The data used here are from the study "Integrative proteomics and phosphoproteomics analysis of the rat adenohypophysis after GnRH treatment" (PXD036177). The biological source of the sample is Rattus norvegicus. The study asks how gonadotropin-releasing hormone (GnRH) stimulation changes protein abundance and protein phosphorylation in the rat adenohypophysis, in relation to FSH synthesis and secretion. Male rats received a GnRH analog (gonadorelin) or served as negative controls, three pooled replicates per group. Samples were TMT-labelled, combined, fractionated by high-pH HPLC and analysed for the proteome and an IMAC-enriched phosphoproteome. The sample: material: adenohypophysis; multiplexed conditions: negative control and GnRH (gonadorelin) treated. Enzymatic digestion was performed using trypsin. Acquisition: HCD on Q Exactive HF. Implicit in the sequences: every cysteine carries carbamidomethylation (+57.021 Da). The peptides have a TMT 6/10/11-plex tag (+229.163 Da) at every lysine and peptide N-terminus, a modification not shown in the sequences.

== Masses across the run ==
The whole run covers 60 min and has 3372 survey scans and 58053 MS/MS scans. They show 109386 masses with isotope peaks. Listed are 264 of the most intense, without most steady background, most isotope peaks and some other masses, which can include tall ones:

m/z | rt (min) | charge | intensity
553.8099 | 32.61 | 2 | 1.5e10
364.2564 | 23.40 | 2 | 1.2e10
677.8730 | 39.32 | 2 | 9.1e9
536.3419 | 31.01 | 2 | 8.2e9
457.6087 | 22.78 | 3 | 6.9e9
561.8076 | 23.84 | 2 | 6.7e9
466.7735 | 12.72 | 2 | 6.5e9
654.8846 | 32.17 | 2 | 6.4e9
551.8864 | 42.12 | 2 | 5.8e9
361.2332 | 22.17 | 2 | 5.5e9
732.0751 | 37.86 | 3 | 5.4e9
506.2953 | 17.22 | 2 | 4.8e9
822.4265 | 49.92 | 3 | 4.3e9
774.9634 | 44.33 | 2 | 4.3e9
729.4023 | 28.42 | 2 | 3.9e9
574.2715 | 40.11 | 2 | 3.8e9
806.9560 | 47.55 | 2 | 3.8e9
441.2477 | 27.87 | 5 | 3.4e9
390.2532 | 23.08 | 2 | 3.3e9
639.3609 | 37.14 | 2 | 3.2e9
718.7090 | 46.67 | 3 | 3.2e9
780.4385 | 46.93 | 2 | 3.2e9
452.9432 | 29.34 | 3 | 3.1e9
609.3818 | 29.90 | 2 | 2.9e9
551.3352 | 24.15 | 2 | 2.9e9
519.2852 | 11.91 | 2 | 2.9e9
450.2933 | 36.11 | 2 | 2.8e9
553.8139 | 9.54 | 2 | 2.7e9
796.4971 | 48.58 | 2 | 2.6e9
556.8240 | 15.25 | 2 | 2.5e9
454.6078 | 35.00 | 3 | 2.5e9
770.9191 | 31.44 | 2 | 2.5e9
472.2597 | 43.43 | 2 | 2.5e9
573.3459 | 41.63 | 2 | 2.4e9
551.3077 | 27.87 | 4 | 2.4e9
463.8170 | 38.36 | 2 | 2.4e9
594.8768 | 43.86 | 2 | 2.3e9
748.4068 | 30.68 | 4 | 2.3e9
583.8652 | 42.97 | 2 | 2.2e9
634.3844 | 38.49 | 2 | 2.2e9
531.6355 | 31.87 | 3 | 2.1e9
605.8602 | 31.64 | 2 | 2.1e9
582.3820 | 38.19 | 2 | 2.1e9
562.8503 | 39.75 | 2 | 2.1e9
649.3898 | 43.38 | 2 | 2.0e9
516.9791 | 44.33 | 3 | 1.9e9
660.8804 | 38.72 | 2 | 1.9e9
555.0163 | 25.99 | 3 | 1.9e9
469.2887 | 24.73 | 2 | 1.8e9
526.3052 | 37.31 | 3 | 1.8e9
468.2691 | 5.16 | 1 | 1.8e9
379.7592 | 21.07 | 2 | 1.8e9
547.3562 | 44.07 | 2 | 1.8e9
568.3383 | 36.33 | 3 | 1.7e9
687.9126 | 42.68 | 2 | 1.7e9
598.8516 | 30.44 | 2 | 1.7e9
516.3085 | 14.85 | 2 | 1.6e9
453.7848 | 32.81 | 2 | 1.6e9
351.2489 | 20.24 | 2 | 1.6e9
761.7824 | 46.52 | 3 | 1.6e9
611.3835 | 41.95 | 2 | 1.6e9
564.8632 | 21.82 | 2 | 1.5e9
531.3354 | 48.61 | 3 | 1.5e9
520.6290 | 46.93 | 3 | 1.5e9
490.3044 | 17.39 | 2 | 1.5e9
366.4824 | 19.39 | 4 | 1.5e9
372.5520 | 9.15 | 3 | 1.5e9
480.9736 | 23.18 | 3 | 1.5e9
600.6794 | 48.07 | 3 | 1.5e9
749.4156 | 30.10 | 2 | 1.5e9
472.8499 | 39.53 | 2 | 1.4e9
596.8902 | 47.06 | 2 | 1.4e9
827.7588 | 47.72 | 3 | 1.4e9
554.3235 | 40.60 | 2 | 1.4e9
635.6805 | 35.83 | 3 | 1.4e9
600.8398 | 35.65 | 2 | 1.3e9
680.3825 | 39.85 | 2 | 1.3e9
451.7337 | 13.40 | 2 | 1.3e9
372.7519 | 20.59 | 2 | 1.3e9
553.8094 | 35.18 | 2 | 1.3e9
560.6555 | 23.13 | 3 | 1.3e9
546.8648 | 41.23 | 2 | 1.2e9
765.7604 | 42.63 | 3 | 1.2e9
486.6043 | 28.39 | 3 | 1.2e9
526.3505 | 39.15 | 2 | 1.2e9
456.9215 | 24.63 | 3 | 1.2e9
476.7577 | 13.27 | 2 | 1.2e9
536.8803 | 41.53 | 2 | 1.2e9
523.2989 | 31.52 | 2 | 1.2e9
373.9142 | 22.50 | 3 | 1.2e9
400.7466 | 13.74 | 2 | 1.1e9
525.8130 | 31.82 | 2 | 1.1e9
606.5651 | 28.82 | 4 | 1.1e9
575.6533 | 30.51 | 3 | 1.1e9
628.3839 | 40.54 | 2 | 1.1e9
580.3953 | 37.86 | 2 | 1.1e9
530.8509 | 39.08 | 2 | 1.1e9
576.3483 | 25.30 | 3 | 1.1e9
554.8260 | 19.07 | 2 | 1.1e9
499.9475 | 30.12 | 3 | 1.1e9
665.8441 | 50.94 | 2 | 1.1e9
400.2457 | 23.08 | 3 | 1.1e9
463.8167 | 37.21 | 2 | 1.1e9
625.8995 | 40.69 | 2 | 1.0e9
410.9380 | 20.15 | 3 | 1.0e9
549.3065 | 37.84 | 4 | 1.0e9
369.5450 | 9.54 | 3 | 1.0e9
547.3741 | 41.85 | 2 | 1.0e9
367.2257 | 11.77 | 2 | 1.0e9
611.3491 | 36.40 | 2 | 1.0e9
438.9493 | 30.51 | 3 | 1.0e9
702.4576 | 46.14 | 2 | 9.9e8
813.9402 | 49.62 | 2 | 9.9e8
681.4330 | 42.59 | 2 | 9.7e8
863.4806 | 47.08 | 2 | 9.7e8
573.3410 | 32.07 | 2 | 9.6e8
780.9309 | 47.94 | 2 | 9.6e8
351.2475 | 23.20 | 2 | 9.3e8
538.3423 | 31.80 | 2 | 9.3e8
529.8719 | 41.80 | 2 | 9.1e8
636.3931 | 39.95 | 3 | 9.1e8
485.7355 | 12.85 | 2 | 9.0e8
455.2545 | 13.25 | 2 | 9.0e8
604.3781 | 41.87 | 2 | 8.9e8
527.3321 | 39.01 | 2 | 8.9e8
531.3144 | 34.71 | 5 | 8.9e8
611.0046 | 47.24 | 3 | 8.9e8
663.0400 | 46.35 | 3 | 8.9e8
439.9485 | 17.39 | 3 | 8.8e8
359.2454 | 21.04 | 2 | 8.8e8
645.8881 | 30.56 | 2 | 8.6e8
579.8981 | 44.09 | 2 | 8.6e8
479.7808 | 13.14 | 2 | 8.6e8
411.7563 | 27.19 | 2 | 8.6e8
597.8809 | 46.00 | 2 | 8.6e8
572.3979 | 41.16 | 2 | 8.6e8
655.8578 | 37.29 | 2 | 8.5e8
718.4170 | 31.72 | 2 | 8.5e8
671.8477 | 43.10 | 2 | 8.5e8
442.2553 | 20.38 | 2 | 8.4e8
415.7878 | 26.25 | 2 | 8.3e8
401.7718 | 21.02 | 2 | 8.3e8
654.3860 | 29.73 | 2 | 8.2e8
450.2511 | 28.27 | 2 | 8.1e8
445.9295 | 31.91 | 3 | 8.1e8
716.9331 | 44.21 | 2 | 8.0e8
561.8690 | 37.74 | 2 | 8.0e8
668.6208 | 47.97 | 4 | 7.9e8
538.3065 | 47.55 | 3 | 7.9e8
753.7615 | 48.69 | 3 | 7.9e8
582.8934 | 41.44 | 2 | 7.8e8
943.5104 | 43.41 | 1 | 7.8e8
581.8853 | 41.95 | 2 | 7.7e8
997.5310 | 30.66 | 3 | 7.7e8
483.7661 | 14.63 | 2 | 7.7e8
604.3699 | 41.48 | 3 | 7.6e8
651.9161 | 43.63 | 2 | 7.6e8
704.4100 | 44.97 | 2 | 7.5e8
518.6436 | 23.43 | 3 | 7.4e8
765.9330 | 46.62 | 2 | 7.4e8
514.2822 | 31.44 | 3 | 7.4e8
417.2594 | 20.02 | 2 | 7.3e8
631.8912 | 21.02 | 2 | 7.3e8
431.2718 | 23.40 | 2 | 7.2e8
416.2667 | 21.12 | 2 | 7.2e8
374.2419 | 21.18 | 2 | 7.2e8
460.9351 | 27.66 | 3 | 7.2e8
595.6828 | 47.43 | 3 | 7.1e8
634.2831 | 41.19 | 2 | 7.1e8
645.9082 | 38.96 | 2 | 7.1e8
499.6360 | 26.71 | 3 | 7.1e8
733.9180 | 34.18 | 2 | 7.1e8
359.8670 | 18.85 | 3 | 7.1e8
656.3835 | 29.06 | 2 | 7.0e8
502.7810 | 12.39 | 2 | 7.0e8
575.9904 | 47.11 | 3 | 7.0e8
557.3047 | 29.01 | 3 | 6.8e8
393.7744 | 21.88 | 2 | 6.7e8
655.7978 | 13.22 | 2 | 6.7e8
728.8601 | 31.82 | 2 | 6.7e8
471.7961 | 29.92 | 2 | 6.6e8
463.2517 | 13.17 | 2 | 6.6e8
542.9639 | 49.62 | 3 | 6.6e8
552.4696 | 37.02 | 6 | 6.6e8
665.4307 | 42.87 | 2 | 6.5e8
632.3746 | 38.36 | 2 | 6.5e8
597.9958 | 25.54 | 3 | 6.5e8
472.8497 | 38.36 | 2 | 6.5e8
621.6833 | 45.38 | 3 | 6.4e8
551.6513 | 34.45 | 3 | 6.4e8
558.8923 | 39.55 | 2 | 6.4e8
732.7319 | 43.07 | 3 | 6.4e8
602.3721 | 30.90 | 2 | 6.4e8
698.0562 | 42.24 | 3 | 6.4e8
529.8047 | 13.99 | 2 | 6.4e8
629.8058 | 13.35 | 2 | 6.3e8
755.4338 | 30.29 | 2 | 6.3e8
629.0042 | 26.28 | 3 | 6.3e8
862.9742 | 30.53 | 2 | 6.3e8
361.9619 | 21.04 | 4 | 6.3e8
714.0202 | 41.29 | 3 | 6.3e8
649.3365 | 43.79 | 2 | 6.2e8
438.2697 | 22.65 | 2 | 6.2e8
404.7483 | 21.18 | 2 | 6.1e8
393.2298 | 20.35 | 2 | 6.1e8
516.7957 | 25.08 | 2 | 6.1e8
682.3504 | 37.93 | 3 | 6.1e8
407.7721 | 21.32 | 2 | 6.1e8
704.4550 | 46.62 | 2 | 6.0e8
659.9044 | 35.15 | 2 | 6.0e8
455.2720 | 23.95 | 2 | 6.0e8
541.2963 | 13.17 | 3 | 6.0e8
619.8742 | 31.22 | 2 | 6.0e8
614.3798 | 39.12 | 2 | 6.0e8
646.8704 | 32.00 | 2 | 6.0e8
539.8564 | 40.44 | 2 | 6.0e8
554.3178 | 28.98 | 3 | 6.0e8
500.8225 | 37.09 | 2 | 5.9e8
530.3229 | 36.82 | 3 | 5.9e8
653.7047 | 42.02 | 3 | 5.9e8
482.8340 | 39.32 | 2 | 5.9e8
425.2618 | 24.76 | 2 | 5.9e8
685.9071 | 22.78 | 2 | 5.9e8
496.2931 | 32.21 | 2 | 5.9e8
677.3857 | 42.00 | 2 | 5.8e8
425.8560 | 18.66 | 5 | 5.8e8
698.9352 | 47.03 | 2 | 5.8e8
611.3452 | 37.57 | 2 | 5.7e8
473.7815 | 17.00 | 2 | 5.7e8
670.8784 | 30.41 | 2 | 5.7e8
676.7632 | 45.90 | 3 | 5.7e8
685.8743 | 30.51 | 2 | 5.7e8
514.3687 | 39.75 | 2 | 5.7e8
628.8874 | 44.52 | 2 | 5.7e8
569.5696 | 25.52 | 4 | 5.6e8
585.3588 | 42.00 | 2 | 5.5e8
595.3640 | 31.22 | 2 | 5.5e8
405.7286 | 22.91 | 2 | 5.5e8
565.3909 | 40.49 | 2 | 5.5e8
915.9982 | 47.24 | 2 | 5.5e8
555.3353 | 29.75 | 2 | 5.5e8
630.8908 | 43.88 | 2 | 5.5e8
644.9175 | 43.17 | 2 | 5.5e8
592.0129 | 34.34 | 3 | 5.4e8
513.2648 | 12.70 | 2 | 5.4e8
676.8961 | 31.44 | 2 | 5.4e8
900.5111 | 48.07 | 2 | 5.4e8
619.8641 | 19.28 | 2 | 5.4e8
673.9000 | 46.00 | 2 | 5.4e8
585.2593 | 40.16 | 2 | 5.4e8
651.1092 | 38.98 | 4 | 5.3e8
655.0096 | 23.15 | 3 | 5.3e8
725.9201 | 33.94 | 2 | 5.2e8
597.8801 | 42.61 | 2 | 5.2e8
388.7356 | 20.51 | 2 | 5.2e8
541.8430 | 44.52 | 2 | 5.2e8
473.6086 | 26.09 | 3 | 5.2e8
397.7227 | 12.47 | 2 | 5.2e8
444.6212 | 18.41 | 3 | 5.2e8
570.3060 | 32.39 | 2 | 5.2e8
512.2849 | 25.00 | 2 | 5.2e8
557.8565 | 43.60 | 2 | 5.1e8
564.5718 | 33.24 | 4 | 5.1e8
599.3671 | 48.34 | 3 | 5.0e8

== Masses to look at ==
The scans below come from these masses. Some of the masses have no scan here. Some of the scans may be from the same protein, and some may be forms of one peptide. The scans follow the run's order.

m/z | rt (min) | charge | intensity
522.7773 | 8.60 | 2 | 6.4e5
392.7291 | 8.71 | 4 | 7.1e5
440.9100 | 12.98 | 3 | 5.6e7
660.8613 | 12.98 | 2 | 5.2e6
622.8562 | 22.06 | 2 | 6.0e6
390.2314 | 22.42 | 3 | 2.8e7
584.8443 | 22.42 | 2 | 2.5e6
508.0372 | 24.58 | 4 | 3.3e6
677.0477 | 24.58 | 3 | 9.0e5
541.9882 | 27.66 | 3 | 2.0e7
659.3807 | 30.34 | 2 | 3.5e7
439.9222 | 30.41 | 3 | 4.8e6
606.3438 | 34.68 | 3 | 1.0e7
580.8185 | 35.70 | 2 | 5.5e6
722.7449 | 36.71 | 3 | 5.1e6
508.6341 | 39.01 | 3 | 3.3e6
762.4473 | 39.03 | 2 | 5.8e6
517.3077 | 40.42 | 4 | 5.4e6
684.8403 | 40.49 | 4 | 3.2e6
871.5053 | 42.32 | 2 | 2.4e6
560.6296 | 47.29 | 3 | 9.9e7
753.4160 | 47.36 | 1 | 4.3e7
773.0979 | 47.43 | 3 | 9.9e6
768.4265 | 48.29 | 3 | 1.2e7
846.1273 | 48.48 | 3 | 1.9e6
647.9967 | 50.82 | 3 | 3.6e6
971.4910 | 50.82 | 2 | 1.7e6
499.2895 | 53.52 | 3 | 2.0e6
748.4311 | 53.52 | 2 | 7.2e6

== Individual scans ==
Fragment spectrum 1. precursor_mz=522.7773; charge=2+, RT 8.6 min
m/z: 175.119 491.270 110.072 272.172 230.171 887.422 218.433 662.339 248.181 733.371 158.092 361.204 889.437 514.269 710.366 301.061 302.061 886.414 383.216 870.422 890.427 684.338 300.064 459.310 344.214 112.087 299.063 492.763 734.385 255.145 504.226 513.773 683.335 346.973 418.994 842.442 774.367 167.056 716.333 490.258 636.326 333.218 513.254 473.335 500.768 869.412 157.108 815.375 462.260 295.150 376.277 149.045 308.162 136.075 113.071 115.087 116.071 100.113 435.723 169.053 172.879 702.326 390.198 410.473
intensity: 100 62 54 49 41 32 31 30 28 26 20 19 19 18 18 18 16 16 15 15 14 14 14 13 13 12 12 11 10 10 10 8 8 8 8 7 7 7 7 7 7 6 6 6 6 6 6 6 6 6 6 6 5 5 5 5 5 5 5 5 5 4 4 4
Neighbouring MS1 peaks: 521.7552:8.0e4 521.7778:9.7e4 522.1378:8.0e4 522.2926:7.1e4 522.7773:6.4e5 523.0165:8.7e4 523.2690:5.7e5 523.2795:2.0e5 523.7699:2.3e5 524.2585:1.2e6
Peaks accounted for:
* 175.119 = y1
* 110.072 = Imm-H
* 230.171 = whole tag
* 662.339 = b4
* 733.371 = b5
* 158.092 = y1-NH3
* 361.204 = b1
* 514.269 = parent-NH3++
* 383.216 = y3
* 870.422 = b6
* 684.338 = y6
* 112.087 = Imm-R-NH3
* 513.773 = parent-H2O++
* 842.442 = a6
* 333.218 = a1
* 157.108 = y1-H2O
* 462.260 = b2
* 295.150 = y2-NH3
* 435.723 = b6++
What it could be:
- MTAEAHR [80%]
- none of these [20%]
From: Exocyst complex component 3 (Exoc3, Q62825), if the peptide is right

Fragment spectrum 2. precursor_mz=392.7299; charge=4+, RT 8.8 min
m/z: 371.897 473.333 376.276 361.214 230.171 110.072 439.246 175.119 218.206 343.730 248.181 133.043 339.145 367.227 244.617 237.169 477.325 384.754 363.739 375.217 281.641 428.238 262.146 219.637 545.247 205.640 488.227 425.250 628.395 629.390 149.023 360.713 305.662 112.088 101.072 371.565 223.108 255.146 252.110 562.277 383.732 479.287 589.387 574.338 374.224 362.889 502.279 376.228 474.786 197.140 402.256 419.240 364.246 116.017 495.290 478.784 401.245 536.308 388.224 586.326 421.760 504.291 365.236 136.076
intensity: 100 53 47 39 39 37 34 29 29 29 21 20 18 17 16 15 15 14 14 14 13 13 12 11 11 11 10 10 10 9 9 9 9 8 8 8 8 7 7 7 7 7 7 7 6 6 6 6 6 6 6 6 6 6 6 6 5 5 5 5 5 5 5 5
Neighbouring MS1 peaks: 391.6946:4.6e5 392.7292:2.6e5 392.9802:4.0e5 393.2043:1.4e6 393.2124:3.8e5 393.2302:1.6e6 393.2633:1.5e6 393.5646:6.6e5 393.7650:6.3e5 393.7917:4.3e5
Peaks accounted for:
* 376.276 = y1
* 230.171 = whole tag
* 110.072 = Imm-H
* 439.246 = b5++
* 477.325 = y2
* 375.217 = b4++
* 112.088 = Imm-R-NH3
* 101.072 = Imm-Q
* 574.338 = y3-H2O
* 388.224 = parent-H2O++++
What it could be:
- RHPEQVDTK [95%]
From: E3 ubiquitin-protein ligase MIB2 (Mib2, A0A8I5ZTL8)

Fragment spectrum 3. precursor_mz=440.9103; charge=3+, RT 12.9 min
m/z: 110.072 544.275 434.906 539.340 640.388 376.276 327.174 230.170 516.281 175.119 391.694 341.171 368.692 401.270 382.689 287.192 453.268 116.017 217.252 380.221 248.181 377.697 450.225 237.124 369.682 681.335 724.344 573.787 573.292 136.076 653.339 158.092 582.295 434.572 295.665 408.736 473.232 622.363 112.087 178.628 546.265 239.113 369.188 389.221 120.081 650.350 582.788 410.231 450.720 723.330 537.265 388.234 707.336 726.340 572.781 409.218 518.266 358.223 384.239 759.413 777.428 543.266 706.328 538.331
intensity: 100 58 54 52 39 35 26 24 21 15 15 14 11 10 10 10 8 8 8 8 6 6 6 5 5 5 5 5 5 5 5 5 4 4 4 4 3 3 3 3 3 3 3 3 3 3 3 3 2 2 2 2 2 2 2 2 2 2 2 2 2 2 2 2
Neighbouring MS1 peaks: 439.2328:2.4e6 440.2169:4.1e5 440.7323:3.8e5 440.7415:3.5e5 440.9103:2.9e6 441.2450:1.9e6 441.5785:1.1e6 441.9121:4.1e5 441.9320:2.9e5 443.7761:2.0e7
Peaks accounted for:
* 110.072 = Imm-H
* 544.275 = b3
* 434.906 = parent-H2O+++
* 539.340 = y2
* 640.388 = y3
* 376.276 = y1
* 230.170 = whole tag
* 516.281 = a3
* 391.694 = b5++
* 341.171 = b4++
* 382.689 = b5-H2O++
* 287.192 = b1
* 380.221 = y4-H2O++
* 681.335 = b4
* 136.076 = Imm-Y
* 653.339 = a4
* 239.113 = int. HT
What it could be:
- GPCHTYK [99%]
From: Fibronectin type III domain containing 3a (Fndc3a, A0A8I6AXU9)

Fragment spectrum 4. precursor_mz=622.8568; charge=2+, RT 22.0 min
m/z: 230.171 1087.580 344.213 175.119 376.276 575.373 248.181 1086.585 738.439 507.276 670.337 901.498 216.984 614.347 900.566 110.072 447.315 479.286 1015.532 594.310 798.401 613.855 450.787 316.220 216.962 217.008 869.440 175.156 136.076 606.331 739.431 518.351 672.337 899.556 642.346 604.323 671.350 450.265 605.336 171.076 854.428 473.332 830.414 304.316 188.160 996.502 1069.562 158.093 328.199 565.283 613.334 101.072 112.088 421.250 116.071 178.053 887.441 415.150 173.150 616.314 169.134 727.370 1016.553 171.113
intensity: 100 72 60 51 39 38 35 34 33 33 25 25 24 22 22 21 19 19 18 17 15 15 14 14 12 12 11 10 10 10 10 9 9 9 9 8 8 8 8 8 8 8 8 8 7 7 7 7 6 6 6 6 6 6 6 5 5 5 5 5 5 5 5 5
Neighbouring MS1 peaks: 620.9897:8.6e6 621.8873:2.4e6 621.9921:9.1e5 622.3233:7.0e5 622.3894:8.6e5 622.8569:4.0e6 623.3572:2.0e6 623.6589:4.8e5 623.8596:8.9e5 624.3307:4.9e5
Peaks accounted for:
* 230.171 = whole tag
* 344.213 = b1
* 376.276 = y1
* 575.373 = y4
* 738.439 = y5
* 507.276 = b2
* 670.337 = b3
* 901.498 = y6
* 614.347 = parent-NH3++
* 447.315 = y2
* 479.286 = a2
* 798.401 = b5
* 613.855 = parent-H2O++
* 316.220 = a1
* 869.440 = b6
* 136.076 = Imm-Y
* 518.351 = y3
* 642.346 = a3
* 727.370 = b4
What it could be:
- NYYGAAK [99%]
From: Dihydropyrimidine dehydrogenase [NADP(+)] (Dpyd, O89000)

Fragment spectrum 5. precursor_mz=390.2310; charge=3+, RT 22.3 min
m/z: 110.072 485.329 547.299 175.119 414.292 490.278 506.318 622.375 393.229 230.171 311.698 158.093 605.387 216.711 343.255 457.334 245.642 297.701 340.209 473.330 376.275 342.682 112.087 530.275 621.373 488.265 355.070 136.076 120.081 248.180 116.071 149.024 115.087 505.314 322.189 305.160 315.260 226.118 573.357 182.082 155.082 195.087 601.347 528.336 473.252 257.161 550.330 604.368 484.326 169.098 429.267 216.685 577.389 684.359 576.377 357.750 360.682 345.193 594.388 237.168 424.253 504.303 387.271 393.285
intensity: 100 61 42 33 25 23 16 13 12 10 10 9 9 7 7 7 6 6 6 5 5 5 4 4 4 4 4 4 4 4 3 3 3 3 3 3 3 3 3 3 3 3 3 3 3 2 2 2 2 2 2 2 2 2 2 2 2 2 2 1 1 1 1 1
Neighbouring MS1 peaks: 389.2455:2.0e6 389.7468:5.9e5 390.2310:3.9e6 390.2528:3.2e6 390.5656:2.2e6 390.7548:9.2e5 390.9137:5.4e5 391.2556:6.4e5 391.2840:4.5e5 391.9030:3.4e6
Peaks accounted for:
* 110.072 = Imm-H
* 485.329 = b3
* 547.299 = y5
* 175.119 = y1
* 414.292 = b2
* 490.278 = y4
* 393.229 = y3
* 230.171 = whole tag
* 311.698 = b4++
* 158.093 = y1-NH3
* 343.255 = b1
* 457.334 = a3
* 245.642 = y4++
* 340.209 = b5++
* 342.682 = y6++
* 112.087 = Imm-R-NH3
* 530.275 = y5-NH3
* 120.081 = Imm-F
* 322.189 = y2
* 305.160 = y2-NH3
* 315.260 = a1
* 226.118 = int. GPA
* 155.082 = int. GP
* 195.087 = int. HG
* 473.252 = y4-NH3
* 169.098 = int. PA
* 684.359 = y6
* 424.253 = b7++
What it could be:
- LAAHGPAFR [99%]
From: bis(5'-adenosyl)-triphosphatase (Enpp4, A0ABK0LW61)

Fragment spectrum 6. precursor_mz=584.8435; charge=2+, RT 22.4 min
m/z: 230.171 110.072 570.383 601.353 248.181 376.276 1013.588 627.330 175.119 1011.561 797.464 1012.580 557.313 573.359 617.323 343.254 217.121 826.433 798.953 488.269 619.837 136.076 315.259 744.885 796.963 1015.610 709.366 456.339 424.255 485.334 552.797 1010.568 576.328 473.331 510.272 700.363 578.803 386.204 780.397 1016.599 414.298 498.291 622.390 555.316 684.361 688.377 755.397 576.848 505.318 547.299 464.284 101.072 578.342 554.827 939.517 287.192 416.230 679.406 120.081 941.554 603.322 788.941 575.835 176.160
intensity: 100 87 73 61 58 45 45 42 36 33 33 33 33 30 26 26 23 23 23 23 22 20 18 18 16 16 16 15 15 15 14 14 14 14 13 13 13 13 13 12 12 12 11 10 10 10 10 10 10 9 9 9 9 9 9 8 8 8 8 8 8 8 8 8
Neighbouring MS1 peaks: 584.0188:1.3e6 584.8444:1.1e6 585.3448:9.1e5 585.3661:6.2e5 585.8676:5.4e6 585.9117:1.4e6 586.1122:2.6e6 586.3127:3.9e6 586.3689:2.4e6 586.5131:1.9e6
Same neutral mass as scan 5, in a different charge state and at about the same time. Shared peaks include scan 5's b1, b2, b3, b7++, y1, y5 and y6.
Peaks accounted for:
* 230.171 = whole tag
* 110.072 = Imm-H
* 175.119 = y1
* 343.254 = b1
* 826.433 = y8
* 315.259 = a1
* 424.255 = b7++
* 485.334 = b3
* 576.328 = parent-NH3++
* 414.298 = b2
* 622.390 = b4
* 684.361 = y6
* 755.397 = y7
* 547.299 = y5
* 679.406 = b5
* 120.081 = Imm-F
* 575.835 = parent-H2O++
What it could be:
- LAAHGPAFR [99%]
From: bis(5'-adenosyl)-triphosphatase (Enpp4, A0ABK0LW61)

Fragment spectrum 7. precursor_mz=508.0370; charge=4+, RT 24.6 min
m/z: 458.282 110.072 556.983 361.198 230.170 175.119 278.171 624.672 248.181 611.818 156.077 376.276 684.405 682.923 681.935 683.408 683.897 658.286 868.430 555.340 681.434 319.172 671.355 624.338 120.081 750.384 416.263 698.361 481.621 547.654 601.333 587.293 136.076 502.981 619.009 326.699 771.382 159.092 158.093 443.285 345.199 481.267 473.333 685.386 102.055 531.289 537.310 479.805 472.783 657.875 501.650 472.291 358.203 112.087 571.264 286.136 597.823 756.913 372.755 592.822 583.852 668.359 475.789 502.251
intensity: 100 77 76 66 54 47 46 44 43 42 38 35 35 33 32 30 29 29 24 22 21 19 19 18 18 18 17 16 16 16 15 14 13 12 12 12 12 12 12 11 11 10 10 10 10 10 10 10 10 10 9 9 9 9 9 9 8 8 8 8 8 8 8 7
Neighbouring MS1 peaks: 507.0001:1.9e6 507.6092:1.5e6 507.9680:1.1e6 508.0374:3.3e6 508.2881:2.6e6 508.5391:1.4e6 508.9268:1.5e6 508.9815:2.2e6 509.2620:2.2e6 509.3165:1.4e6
Peaks accounted for:
* 556.983 = b10+++
* 361.198 = y2
* 230.170 = whole tag
* 175.119 = y1
* 698.361 = b4-NH3
* 481.621 = b8+++
* 601.333 = y7++
* 587.293 = y4
* 619.009 = b11+++
* 159.092 = Imm-W
* 158.093 = y1-NH3
* 102.055 = Imm-E
* 537.310 = y6++
* 472.783 = y5++
* 657.875 = y8++
* 358.203 = b4++
* 112.087 = Imm-R-NH3
* 592.822 = y7-NH3++
What it could be:
- AREELQEKPEWR [99%]
From: Similar to 3110080A02Rik protein (Predicted) (Ttpal, A6JX39)
Probably mixed in: DLPPPISHDGSR [z=3] - y3 319.172, b2 458.282, b3 555.340, y5 571.264, y7 771.382, y8 868.430

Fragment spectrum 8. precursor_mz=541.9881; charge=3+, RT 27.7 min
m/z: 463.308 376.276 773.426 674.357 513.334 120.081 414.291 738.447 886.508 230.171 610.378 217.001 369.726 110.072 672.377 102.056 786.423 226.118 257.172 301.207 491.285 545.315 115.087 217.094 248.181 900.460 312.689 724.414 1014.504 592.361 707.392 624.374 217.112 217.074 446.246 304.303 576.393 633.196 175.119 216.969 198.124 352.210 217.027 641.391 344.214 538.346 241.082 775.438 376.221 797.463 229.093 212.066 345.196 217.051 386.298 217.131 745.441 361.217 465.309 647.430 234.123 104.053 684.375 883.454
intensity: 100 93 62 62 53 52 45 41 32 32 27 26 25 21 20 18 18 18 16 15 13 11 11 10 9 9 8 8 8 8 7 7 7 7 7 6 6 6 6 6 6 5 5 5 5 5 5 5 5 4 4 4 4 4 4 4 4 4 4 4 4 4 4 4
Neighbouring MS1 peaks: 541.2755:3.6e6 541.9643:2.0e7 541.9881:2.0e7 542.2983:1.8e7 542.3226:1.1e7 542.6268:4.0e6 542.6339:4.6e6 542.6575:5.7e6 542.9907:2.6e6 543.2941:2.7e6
Peaks accounted for:
* 376.276 = y1
* 773.426 = b5
* 674.357 = b4
* 513.334 = y2
* 738.447 = y4
* 886.508 = b6
* 230.171 = whole tag
* 369.726 = y4++
* 110.072 = Imm-H
* 102.056 = Imm-E
* 226.118 = int. PQ
* 257.172 = y2++
* 545.315 = b3
* 312.689 = y3-NH3++
* 446.246 = b2
* 198.124 = int. PQ-CO
* 641.391 = y3
* 345.196 = b1
* 361.217 = y4-NH3++
What it could be:
- DTVEVLPQHK [99%]
From: Acyl-CoA dehydrogenase family member 11 (Acad11, B3DMA2)
Probably mixed in: AIEENNNFSK [z=3] - b2 414.291, y2 463.308, y3 610.378, b4 672.377, b5 786.423, b6 900.460, b7 1014.504

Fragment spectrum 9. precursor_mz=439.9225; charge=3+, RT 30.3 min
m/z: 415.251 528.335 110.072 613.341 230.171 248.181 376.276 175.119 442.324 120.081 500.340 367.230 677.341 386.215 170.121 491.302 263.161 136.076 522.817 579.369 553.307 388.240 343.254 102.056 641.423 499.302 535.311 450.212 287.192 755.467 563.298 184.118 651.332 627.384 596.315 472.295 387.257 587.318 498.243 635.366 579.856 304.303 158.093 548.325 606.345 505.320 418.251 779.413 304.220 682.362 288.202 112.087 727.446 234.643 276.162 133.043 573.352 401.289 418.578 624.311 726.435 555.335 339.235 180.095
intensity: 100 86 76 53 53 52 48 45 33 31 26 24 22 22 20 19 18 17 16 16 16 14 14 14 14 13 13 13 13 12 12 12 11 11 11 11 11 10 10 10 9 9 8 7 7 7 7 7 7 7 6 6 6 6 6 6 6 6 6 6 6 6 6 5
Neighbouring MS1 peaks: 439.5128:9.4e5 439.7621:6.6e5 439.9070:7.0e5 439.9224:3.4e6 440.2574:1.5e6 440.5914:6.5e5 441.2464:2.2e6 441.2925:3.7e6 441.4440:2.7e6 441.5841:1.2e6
Peaks accounted for:
* 415.251 = b2
* 528.335 = b3
* 613.341 = y5-CH4SO
* 230.171 = whole tag
* 175.119 = y1
* 500.340 = a3
* 677.341 = y5
* 386.215 = y3-CH4SO
* 641.423 = b4
* 499.302 = y4-CH4SO
* 450.212 = y3
* 287.192 = b1
* 755.467 = b5
* 563.298 = y4
* 387.257 = a2
* 158.093 = y1-NH3
* 112.087 = Imm-R-NH3
What it could be:
- GQILNIQM(+15.99)R [99%]
From: Lupus La protein homolog (Ssb, P38656)

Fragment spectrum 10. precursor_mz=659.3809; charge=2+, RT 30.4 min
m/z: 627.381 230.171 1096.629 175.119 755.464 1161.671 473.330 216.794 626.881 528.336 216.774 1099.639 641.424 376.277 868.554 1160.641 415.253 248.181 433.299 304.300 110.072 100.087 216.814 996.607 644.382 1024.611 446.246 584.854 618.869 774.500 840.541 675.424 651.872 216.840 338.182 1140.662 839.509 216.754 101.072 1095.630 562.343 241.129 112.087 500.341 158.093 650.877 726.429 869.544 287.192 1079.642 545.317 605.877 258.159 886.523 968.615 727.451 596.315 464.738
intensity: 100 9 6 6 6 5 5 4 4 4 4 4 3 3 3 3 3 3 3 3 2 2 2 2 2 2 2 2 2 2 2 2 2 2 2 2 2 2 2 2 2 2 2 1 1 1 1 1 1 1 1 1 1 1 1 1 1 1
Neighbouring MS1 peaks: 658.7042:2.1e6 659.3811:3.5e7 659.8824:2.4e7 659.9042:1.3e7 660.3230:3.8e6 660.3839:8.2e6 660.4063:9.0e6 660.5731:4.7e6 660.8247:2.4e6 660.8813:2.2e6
Same neutral mass as scan 9, at another charge and at about the same time. Recurring here: scan 9's b1, b2, b3, b4, b5 and y1.
Peaks accounted for:
* 627.381 = parent-CH4SO++
* 230.171 = whole tag
* 175.119 = y1
* 755.464 = b5
* 528.336 = b3
* 641.424 = b4
* 868.554 = b6
* 415.253 = b2
* 996.607 = b7
* 839.509 = y7-CH4SO
* 101.072 = Imm-Q
* 112.087 = Imm-R-NH3
* 500.341 = a3
* 158.093 = y1-NH3
* 650.877 = parent-NH3++
* 726.429 = y6-CH4SO
* 287.192 = b1
* 1079.642 = b8-CH4SO
* 258.159 = y2-CH4SO
* 968.615 = a7
What it could be:
- GQILNIQM(+15.99)R [90%]
From: Lupus La protein homolog (Ssb, P38656)

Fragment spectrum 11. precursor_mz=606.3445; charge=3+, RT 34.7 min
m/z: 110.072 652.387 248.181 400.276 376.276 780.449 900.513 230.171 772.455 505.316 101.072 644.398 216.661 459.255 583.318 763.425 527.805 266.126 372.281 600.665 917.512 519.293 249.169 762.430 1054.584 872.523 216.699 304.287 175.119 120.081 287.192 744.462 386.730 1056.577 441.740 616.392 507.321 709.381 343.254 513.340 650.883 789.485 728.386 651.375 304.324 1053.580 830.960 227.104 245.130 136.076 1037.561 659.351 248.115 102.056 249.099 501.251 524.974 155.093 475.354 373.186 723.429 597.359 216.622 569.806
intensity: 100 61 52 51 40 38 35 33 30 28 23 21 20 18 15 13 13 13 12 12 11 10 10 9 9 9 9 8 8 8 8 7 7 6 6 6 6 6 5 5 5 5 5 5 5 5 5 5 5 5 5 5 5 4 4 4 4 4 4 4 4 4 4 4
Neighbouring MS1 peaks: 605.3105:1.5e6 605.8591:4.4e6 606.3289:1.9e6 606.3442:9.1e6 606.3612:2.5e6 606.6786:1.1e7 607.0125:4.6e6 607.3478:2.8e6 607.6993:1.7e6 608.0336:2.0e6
Peaks accounted for:
* 110.072 = Imm-H
* 652.387 = y3
* 400.276 = b2
* 376.276 = y1
* 780.449 = y4
* 900.513 = b6
* 230.171 = whole tag
* 772.455 = b5
* 505.316 = y2
* 101.072 = Imm-Q
* 644.398 = b4
* 459.255 = y5++
* 583.318 = b8++
* 763.425 = y4-NH3
* 266.126 = int. QH
* 372.281 = a2
* 600.665 = parent-NH3+++
* 917.512 = y5
* 519.293 = b7++
* 762.430 = y4-H2O
* 872.523 = a6
* 120.081 = Imm-F
* 287.192 = b1
* 744.462 = a5
* 709.381 = y9++
* 245.130 = int. PF
* 1037.561 = b7
* 102.056 = Imm-E
* 373.186 = int. PFQ
What it could be:
- GIPFQQHQFEK [99%]
From: Alpha-N-acetylglucosaminidase (Naglu, D3ZZL3)

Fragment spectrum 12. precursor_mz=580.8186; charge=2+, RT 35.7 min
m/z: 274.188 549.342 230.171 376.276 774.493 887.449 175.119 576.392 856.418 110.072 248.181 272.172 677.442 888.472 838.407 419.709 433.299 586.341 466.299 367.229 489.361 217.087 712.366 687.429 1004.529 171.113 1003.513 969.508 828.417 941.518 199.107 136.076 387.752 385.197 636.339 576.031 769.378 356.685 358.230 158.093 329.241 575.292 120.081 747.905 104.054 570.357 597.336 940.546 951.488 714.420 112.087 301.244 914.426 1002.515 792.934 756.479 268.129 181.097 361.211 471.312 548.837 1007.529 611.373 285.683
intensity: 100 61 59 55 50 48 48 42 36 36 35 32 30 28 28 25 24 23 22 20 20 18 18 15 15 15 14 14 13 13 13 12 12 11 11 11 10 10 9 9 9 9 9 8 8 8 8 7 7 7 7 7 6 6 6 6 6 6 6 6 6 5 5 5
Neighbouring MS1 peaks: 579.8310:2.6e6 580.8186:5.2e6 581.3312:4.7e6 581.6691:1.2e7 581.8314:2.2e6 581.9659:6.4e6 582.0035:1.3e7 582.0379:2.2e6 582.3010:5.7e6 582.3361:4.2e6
Peaks accounted for:
* 274.188 = y2
* 230.171 = whole tag
* 887.449 = b5
* 175.119 = y1
* 586.341 = b3
* 358.230 = b1
* 158.093 = y1-NH3
* 575.292 = y4
* 112.087 = Imm-R-NH3
* 471.312 = b2
What it could be:
- QLDWDVR [95%]
From: Ceramide synthase 6 (Cers6, F1LTP8)
Probably mixed in: HVMDGSLPTSLK [z=3] - y1 376.276, b2 466.299, y2 489.361, y3 576.392, b3 597.336, y4 677.442, b4 712.366, y5 774.493, b6 856.418, b7 969.508

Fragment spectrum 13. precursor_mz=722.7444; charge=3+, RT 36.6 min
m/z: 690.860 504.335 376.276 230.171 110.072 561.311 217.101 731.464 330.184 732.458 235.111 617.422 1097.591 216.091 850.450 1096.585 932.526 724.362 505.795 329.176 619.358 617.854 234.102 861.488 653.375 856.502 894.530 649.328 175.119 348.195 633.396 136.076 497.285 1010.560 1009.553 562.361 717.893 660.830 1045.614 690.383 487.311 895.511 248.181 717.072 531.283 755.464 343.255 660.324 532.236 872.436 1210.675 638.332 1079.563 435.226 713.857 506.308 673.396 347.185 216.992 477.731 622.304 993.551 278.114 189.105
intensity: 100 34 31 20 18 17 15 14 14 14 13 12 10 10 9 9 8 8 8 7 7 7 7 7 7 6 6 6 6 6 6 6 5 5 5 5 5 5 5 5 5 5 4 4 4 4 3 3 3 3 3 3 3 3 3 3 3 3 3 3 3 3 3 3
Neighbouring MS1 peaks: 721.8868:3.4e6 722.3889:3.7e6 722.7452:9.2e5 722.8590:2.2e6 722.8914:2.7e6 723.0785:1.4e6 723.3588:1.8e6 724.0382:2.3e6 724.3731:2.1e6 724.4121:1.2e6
Peaks accounted for:
* 376.276 = y1
* 230.171 = whole tag
* 110.072 = Imm-H
* 561.311 = b8++
* 732.458 = y4
* 932.526 = y6
* 619.358 = y3
* 617.854 = b9++
* 861.488 = y5
* 653.375 = b10++
* 856.502 = b6
* 497.285 = b7++
* 717.893 = b11++
* 1045.614 = y7
* 487.311 = y2-H2O
* 717.072 = parent-NH3+++
* 755.464 = b5
* 993.551 = b7
What it could be:
- PVVTETHQLAELNEK [99%]
From: Serine/arginine repetitive matrix 2 (Srrm2, A0A8I6A2Y2)

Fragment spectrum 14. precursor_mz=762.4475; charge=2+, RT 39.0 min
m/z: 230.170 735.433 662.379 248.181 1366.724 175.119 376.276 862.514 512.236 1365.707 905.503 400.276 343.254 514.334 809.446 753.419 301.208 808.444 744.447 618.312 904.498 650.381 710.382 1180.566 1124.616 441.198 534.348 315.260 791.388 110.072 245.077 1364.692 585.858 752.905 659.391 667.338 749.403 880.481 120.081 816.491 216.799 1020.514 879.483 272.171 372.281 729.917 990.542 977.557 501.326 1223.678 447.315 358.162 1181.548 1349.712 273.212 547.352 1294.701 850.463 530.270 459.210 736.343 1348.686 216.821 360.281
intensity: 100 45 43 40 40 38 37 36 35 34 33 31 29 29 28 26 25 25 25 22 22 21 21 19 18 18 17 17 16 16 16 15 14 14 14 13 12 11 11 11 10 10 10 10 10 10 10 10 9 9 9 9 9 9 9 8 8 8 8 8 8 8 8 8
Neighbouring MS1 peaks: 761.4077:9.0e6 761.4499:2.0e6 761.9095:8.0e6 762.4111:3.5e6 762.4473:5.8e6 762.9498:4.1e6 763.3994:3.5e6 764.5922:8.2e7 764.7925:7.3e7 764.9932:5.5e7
Peaks accounted for:
* 230.170 = whole tag
* 662.379 = b4
* 376.276 = y1
* 862.514 = y6
* 400.276 = b2
* 301.208 = b1
* 1124.616 = y8
* 534.348 = y3
* 749.403 = b5
* 120.081 = Imm-F
* 372.281 = a2
* 990.542 = b7
* 977.557 = y7
* 1223.678 = y9
* 447.315 = y2
* 273.212 = a1
* 547.352 = b3
What it could be:
- AVFDSIQSAK [99%]
From: Lupus La protein homolog (Ssb, P38656)

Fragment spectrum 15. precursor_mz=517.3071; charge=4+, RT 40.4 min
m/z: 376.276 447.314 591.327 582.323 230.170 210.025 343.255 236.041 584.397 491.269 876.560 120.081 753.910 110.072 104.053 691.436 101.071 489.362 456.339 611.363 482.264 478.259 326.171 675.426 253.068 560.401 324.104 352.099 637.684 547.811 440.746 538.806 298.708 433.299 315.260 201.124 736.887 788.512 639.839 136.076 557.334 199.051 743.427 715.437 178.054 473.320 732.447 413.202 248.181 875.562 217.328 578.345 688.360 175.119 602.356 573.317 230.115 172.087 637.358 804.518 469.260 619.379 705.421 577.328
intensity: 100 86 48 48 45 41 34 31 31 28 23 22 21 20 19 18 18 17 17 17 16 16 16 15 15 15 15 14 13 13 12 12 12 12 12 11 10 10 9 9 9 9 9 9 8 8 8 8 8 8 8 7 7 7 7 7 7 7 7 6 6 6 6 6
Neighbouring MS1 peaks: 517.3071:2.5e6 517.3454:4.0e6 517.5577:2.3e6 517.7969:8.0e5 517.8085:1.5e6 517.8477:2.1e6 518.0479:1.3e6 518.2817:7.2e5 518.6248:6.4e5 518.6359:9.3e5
Peaks accounted for:
* 376.276 = y1
* 447.314 = y2
* 591.327 = b9++
* 582.323 = b9-H2O++
* 230.170 = whole tag
* 491.269 = b7++
* 753.910 = b12++
* 110.072 = Imm-H
* 101.071 = Imm-Q
* 482.264 = b7-H2O++
* 326.171 = int. PLD
* 675.426 = y4
* 560.401 = y3
* 547.811 = b8++
* 440.746 = b6++
* 538.806 = b8-H2O++
* 201.124 = int. IS
* 788.512 = y5
* 743.427 = b5
* 413.202 = int. SPLD
What it could be:
- SIQGQHTISPLDLAK [98%]
From: Poly(rC) binding protein 1 (Pcbp1, A0A8I6AH91)

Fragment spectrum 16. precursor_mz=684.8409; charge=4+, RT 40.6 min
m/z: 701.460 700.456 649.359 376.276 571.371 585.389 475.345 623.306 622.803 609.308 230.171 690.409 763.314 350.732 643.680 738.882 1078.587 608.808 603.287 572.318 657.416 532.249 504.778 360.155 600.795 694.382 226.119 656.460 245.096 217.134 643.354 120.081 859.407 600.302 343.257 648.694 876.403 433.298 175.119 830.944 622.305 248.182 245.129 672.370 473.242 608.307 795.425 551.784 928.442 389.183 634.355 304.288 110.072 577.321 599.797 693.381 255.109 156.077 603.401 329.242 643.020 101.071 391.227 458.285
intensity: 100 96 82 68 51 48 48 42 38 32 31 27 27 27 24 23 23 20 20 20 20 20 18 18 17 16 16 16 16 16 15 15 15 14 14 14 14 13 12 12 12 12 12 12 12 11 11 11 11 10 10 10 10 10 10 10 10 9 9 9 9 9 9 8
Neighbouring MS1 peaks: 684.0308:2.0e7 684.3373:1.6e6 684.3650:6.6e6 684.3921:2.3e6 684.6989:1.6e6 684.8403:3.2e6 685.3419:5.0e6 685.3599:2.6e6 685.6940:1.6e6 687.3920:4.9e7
Peaks accounted for:
* 230.171 = whole tag
* 690.409 = b4
* 763.314 = y7
* 1078.587 = b7
* 603.287 = y6
* 532.249 = y5
* 876.403 = y8
* 175.119 = y1
* 577.321 = b3
* 329.242 = b1
* 101.071 = Imm-Q
What it could be:
- VM(+15.99)TIPYQPM(+15.99)PASSPVICAGGQDR [90%]
From: Poly(rC) binding protein 1 (Pcbp1, A0A8I6AH91)

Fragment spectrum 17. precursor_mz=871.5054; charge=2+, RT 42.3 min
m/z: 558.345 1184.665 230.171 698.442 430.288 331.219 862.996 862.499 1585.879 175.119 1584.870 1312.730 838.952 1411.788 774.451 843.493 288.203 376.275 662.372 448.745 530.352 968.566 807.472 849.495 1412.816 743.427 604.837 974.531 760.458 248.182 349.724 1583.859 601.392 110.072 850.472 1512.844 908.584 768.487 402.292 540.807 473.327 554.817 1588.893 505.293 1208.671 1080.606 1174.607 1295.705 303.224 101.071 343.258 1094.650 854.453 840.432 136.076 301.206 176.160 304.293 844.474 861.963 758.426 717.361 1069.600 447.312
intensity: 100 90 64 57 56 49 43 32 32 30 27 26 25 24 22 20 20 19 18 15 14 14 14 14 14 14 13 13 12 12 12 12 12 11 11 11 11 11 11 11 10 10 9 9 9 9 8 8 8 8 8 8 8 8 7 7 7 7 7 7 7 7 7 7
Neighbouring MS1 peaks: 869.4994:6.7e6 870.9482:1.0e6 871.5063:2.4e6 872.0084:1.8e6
Peaks accounted for:
* 558.345 = b3
* 1184.665 = y11
* 230.171 = whole tag
* 430.288 = b2
* 331.219 = b1
* 862.996 = parent-NH3++
* 862.499 = parent-H2O++
* 175.119 = y1
* 1312.730 = y12
* 1411.788 = y13
* 774.451 = y7
* 530.352 = a3
* 968.566 = b7
* 974.531 = y9
* 768.487 = b5
* 402.292 = a2
* 1295.705 = y12-NH3
* 303.224 = a1
* 101.071 = Imm-Q
* 1069.600 = b8
What it could be:
- TVQPLAETGLQLSR [99%]
From: Acyl-CoA dehydrogenase family member 11 (Acad11, B3DMA2)

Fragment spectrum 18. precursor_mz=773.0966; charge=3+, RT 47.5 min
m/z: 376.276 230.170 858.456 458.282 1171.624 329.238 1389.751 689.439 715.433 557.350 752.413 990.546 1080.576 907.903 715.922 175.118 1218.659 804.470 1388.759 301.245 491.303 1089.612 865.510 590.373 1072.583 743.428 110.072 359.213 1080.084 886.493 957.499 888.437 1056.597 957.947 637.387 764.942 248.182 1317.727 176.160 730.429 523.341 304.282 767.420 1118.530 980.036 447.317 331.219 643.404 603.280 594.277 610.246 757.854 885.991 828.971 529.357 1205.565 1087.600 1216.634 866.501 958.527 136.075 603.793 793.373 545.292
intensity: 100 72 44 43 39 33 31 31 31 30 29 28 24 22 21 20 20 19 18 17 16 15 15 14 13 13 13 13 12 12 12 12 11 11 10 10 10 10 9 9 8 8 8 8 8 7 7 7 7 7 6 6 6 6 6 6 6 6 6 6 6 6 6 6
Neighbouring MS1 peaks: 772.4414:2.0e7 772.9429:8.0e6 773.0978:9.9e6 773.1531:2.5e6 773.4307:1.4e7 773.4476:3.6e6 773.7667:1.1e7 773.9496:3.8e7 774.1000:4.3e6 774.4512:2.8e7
Peaks accounted for:
* 230.170 = whole tag
* 715.433 = y10++
* 175.118 = y1
* 1072.583 = y9
* 359.213 = b1
* 886.493 = b11++ M+1
* 888.437 = b5
* 767.420 = parent-NH3+++
* 980.036 = y14++
* 331.219 = a1
* 885.991 = b11++
* 828.971 = b10++
* 545.292 = b2
What it could be:
- EWLDDKGQILNIQMR [90%]
From: Lupus La protein homolog (Ssb, P38656)
Probably mixed in: VEVWDVVDK [z=2] - y1 376.276, b2 458.282, y2 491.303, b3 557.350, y3 590.373, y4 689.439, b4 743.428, y5 804.470, b5 858.456, y6 990.546, b7 1056.597, y7 1089.612, b8 1171.624, y8 1218.659

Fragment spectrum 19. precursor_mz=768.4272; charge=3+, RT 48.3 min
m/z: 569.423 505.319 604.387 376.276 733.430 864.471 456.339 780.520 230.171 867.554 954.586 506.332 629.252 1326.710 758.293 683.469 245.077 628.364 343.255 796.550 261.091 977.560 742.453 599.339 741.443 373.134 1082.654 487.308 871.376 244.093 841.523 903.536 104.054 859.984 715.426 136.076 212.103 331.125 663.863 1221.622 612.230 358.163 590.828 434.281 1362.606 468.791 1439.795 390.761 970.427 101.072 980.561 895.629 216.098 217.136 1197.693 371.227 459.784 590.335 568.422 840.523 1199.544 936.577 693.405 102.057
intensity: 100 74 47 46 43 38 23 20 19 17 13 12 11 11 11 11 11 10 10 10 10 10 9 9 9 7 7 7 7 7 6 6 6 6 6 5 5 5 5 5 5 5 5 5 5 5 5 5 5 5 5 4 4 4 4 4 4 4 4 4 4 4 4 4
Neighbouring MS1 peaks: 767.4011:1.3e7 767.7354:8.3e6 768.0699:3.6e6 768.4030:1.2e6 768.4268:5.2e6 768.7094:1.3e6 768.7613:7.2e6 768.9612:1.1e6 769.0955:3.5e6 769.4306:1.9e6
Peaks accounted for:
* 569.423 = b3
* 505.319 = y2
* 604.387 = y3
* 376.276 = y1
* 733.430 = y4
* 864.471 = y5
* 456.339 = b2
* 780.520 = b5
* 230.171 = whole tag
* 867.554 = b6
* 954.586 = b7
* 629.252 = int. PNSSQD
* 1326.710 = b10
* 245.077 = int. DE
* 343.255 = b1
* 261.091 = int. ME
* 977.560 = y6
* 373.134 = int. QDE
* 487.308 = y2-H2O
* 244.093 = int. QD
* 104.054 = Imm-M
* 715.426 = y4-H2O
* 212.103 = int. PN
* 331.125 = int. SQD
* 1221.622 = y8
* 358.163 = int. DEL
* 1439.795 = b11
* 101.072 = Imm-Q
* 216.098 = int. SQ
* 936.577 = b7-H2O
* 102.057 = Imm-E
What it could be:
- ILLPNSSQDELMEVEK [99%]
From: Serine/arginine repetitive matrix 2 (Srrm2, A0A8I6A2Y2)

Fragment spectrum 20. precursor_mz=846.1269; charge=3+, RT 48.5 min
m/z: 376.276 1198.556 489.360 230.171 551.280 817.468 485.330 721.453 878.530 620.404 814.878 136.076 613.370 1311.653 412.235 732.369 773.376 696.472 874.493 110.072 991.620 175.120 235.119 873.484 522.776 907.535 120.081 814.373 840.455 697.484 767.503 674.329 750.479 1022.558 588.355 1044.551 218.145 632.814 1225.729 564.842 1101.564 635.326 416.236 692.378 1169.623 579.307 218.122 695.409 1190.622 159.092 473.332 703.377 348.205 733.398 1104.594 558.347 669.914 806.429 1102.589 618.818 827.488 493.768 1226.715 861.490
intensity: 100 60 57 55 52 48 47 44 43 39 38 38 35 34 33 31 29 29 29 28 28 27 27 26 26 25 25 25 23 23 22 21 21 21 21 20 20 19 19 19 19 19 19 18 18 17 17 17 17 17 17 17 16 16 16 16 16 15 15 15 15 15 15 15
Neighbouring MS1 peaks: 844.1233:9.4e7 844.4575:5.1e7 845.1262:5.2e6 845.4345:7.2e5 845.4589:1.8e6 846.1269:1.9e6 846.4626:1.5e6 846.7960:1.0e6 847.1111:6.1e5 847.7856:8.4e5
Peaks accounted for:
* 376.276 = y1
* 1198.556 = b8
* 489.360 = y2
* 230.171 = whole tag
* 878.530 = y5
* 136.076 = Imm-Y
* 613.370 = y8++
* 1311.653 = b9
* 773.376 = b11++
* 110.072 = Imm-H
* 991.620 = y6
* 120.081 = Imm-F
* 840.455 = parent-NH3+++
* 750.479 = y4
* 1225.729 = y8
* 564.842 = y7++
* 416.236 = b2
* 692.378 = b4
* 579.307 = b3
* 348.205 = int. LPH
* 669.914 = y9++
* 806.429 = b5
* 861.490 = y5-NH3
What it could be:
- ADYLNNYDLPHLQNFIK [99%]
From: bis(5'-adenosyl)-triphosphatase (Enpp4, A0ABK0LW61)

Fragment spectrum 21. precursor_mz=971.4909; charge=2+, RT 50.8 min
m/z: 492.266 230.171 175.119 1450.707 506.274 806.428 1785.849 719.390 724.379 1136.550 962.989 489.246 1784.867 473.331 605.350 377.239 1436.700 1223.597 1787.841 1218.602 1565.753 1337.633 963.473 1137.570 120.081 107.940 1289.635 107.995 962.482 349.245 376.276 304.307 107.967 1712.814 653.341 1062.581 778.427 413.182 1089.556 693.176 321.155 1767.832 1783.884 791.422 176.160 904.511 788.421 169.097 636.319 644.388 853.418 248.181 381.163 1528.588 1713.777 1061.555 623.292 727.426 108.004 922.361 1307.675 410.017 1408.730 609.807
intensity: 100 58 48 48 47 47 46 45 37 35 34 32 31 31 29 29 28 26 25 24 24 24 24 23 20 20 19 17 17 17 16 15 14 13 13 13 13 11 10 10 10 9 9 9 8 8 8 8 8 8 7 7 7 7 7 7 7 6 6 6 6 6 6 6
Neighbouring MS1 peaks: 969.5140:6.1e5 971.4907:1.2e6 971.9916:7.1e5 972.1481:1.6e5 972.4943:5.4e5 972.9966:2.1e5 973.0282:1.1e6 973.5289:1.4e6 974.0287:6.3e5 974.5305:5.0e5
Peaks accounted for:
* 492.266 = b2
* 230.171 = whole tag
* 175.119 = y1
* 1450.707 = y12
* 506.274 = y4
* 806.428 = b5
* 719.390 = b4
* 724.379 = y6
* 1136.550 = y9
* 962.989 = parent-NH3++
* 489.246 = y4-NH3
* 605.350 = b3
* 377.239 = b1
* 1436.700 = b10
* 1223.597 = y10
* 1218.602 = b8
* 1565.753 = y13
* 1337.633 = y11
* 120.081 = Imm-F
* 1289.635 = b9
* 962.482 = parent-H2O++
* 349.245 = a1
* 653.341 = y5
* 778.427 = a5
* 413.182 = int. PWE
* 1089.556 = b7
* 321.155 = y2-NH3
* 1767.832 = b13
* 788.421 = b5-H2O
* 169.097 = int. PA
* 636.319 = y5-NH3
* 853.418 = y7
What it could be:
- FDLNSPWEAFPAYR [99%]
From: NADH dehydrogenase [ubiquinone] iron-sulfur protein 3, mitochondrial (Ndufs3, D3ZG43)

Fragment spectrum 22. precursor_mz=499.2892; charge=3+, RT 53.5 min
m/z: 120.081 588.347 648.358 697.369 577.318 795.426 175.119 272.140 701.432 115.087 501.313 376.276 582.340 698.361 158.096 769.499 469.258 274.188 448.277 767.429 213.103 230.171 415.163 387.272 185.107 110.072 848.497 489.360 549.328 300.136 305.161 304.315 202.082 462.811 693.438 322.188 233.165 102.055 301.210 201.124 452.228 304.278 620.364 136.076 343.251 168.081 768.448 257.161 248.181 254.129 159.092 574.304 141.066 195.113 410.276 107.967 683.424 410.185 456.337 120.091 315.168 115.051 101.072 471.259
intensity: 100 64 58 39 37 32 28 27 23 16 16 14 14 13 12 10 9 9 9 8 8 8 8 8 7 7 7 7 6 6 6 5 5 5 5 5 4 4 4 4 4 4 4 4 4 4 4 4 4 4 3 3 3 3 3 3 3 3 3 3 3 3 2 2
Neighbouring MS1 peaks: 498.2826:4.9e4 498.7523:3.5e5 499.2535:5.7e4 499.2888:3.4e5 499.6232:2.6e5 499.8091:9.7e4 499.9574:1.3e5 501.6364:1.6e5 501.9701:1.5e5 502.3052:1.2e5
Peaks accounted for:
* 120.081 = Imm-F
* 588.347 = y5
* 648.358 = b4
* 577.318 = b3
* 795.426 = b5
* 175.119 = y1
* 701.432 = y6
* 501.313 = y4
* 274.188 = y2
* 448.277 = b2
* 767.429 = a5
* 230.171 = whole tag
* 387.272 = y3
* 848.497 = y7
* 549.328 = a3
* 202.082 = int. SN
* 102.055 = Imm-E
* 301.210 = b1
* 201.124 = int. LS
* 620.364 = a4
* 257.161 = y2-NH3
* 683.424 = y6-H2O
* 315.168 = int. LSN
What it could be:
- AFEAFLSNIVR [99%]
From: Fibronectin type III domain containing 3a (Fndc3a, A0A8I6AXU9)

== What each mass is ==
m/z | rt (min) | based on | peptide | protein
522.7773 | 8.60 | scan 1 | MTAEAHR (uncertain) | Exoc3, if the peptide is right
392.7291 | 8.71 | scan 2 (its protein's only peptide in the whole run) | RHPEQVDTK | Mib2 (rests on one peptide)
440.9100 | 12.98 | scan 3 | GPCHTYK | Fndc3a
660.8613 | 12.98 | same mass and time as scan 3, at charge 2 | GPCHTYK | Fndc3a
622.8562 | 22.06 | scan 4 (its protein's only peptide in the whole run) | NYYGAAK | Dpyd (rests on one peptide)
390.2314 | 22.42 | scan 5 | LAAHGPAFR | Enpp4
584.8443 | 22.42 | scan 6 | LAAHGPAFR | Enpp4
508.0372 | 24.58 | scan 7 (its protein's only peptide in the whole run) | AREELQEKPEWR | Ttpal (rests on one peptide)
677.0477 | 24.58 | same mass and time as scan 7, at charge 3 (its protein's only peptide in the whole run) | AREELQEKPEWR | Ttpal (rests on one peptide)
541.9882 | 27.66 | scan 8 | DTVEVLPQHK | Acad11
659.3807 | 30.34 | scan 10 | GQILNIQM(+15.99)R | Ssb
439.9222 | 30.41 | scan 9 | GQILNIQM(+15.99)R | Ssb
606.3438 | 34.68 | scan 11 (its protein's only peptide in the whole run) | GIPFQQHQFEK | Naglu (rests on one peptide)
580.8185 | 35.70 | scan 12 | QLDWDVR | Cers6
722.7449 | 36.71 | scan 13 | PVVTETHQLAELNEK | Srrm2
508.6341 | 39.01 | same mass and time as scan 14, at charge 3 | AVFDSIQSAK | Ssb
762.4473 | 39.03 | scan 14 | AVFDSIQSAK | Ssb
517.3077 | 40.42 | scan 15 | SIQGQHTISPLDLAK | Pcbp1
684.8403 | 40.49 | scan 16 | VM(+15.99)TIPYQPM(+15.99)PASSPVICAGGQDR | Pcbp1
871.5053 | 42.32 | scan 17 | TVQPLAETGLQLSR | Acad11
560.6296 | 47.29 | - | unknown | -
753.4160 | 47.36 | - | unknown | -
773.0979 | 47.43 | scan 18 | EWLDDKGQILNIQMR | Ssb
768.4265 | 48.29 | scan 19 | ILLPNSSQDELMEVEK | Srrm2
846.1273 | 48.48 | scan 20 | ADYLNNYDLPHLQNFIK | Enpp4
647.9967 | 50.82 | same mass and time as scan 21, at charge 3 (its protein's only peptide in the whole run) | FDLNSPWEAFPAYR | Ndufs3 (rests on one peptide)
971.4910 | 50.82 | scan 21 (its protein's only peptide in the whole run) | FDLNSPWEAFPAYR | Ndufs3 (rests on one peptide)
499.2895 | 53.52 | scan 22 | AFEAFLSNIVR | Fndc3a
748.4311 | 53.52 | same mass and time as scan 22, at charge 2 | AFEAFLSNIVR | Fndc3a

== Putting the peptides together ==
- Scans 3 and 22: 2 peptides of Fibronectin type III domain containing 3a (Fndc3a, A0A8I6AXU9). These scans cover residues 281-291 and 1023-1029 of its 1218 residues.
- Scans 5, 6 and 20: 2 peptides of bis(5'-adenosyl)-triphosphatase (Enpp4, A0ABK0LW61). These scans cover residues 189-205 and 500-508 of its 605 residues.
- Scans 8 and 17: 2 peptides of Acyl-CoA dehydrogenase family member 11 (Acad11, B3DMA2). These scans cover residues 8-17 and 342-355 of its 779 residues.
- Scans 9, 10, 14 and 18: 3 peptides of Lupus La protein homolog (Ssb, P38656). These scans cover residues 129-143 and 156-165 of its 415 residues.
- Scans 13 and 19: 2 peptides of Serine/arginine repetitive matrix 2 (Srrm2, A0A8I6A2Y2). These scans cover residues 116-130 and 1190-1205 of its 2707 residues.
- Scans 15 and 16: 2 peptides of Poly(rC) binding protein 1 (Pcbp1, A0A8I6AH91). These scans cover residues 178-200 and 223-237 of its 356 residues.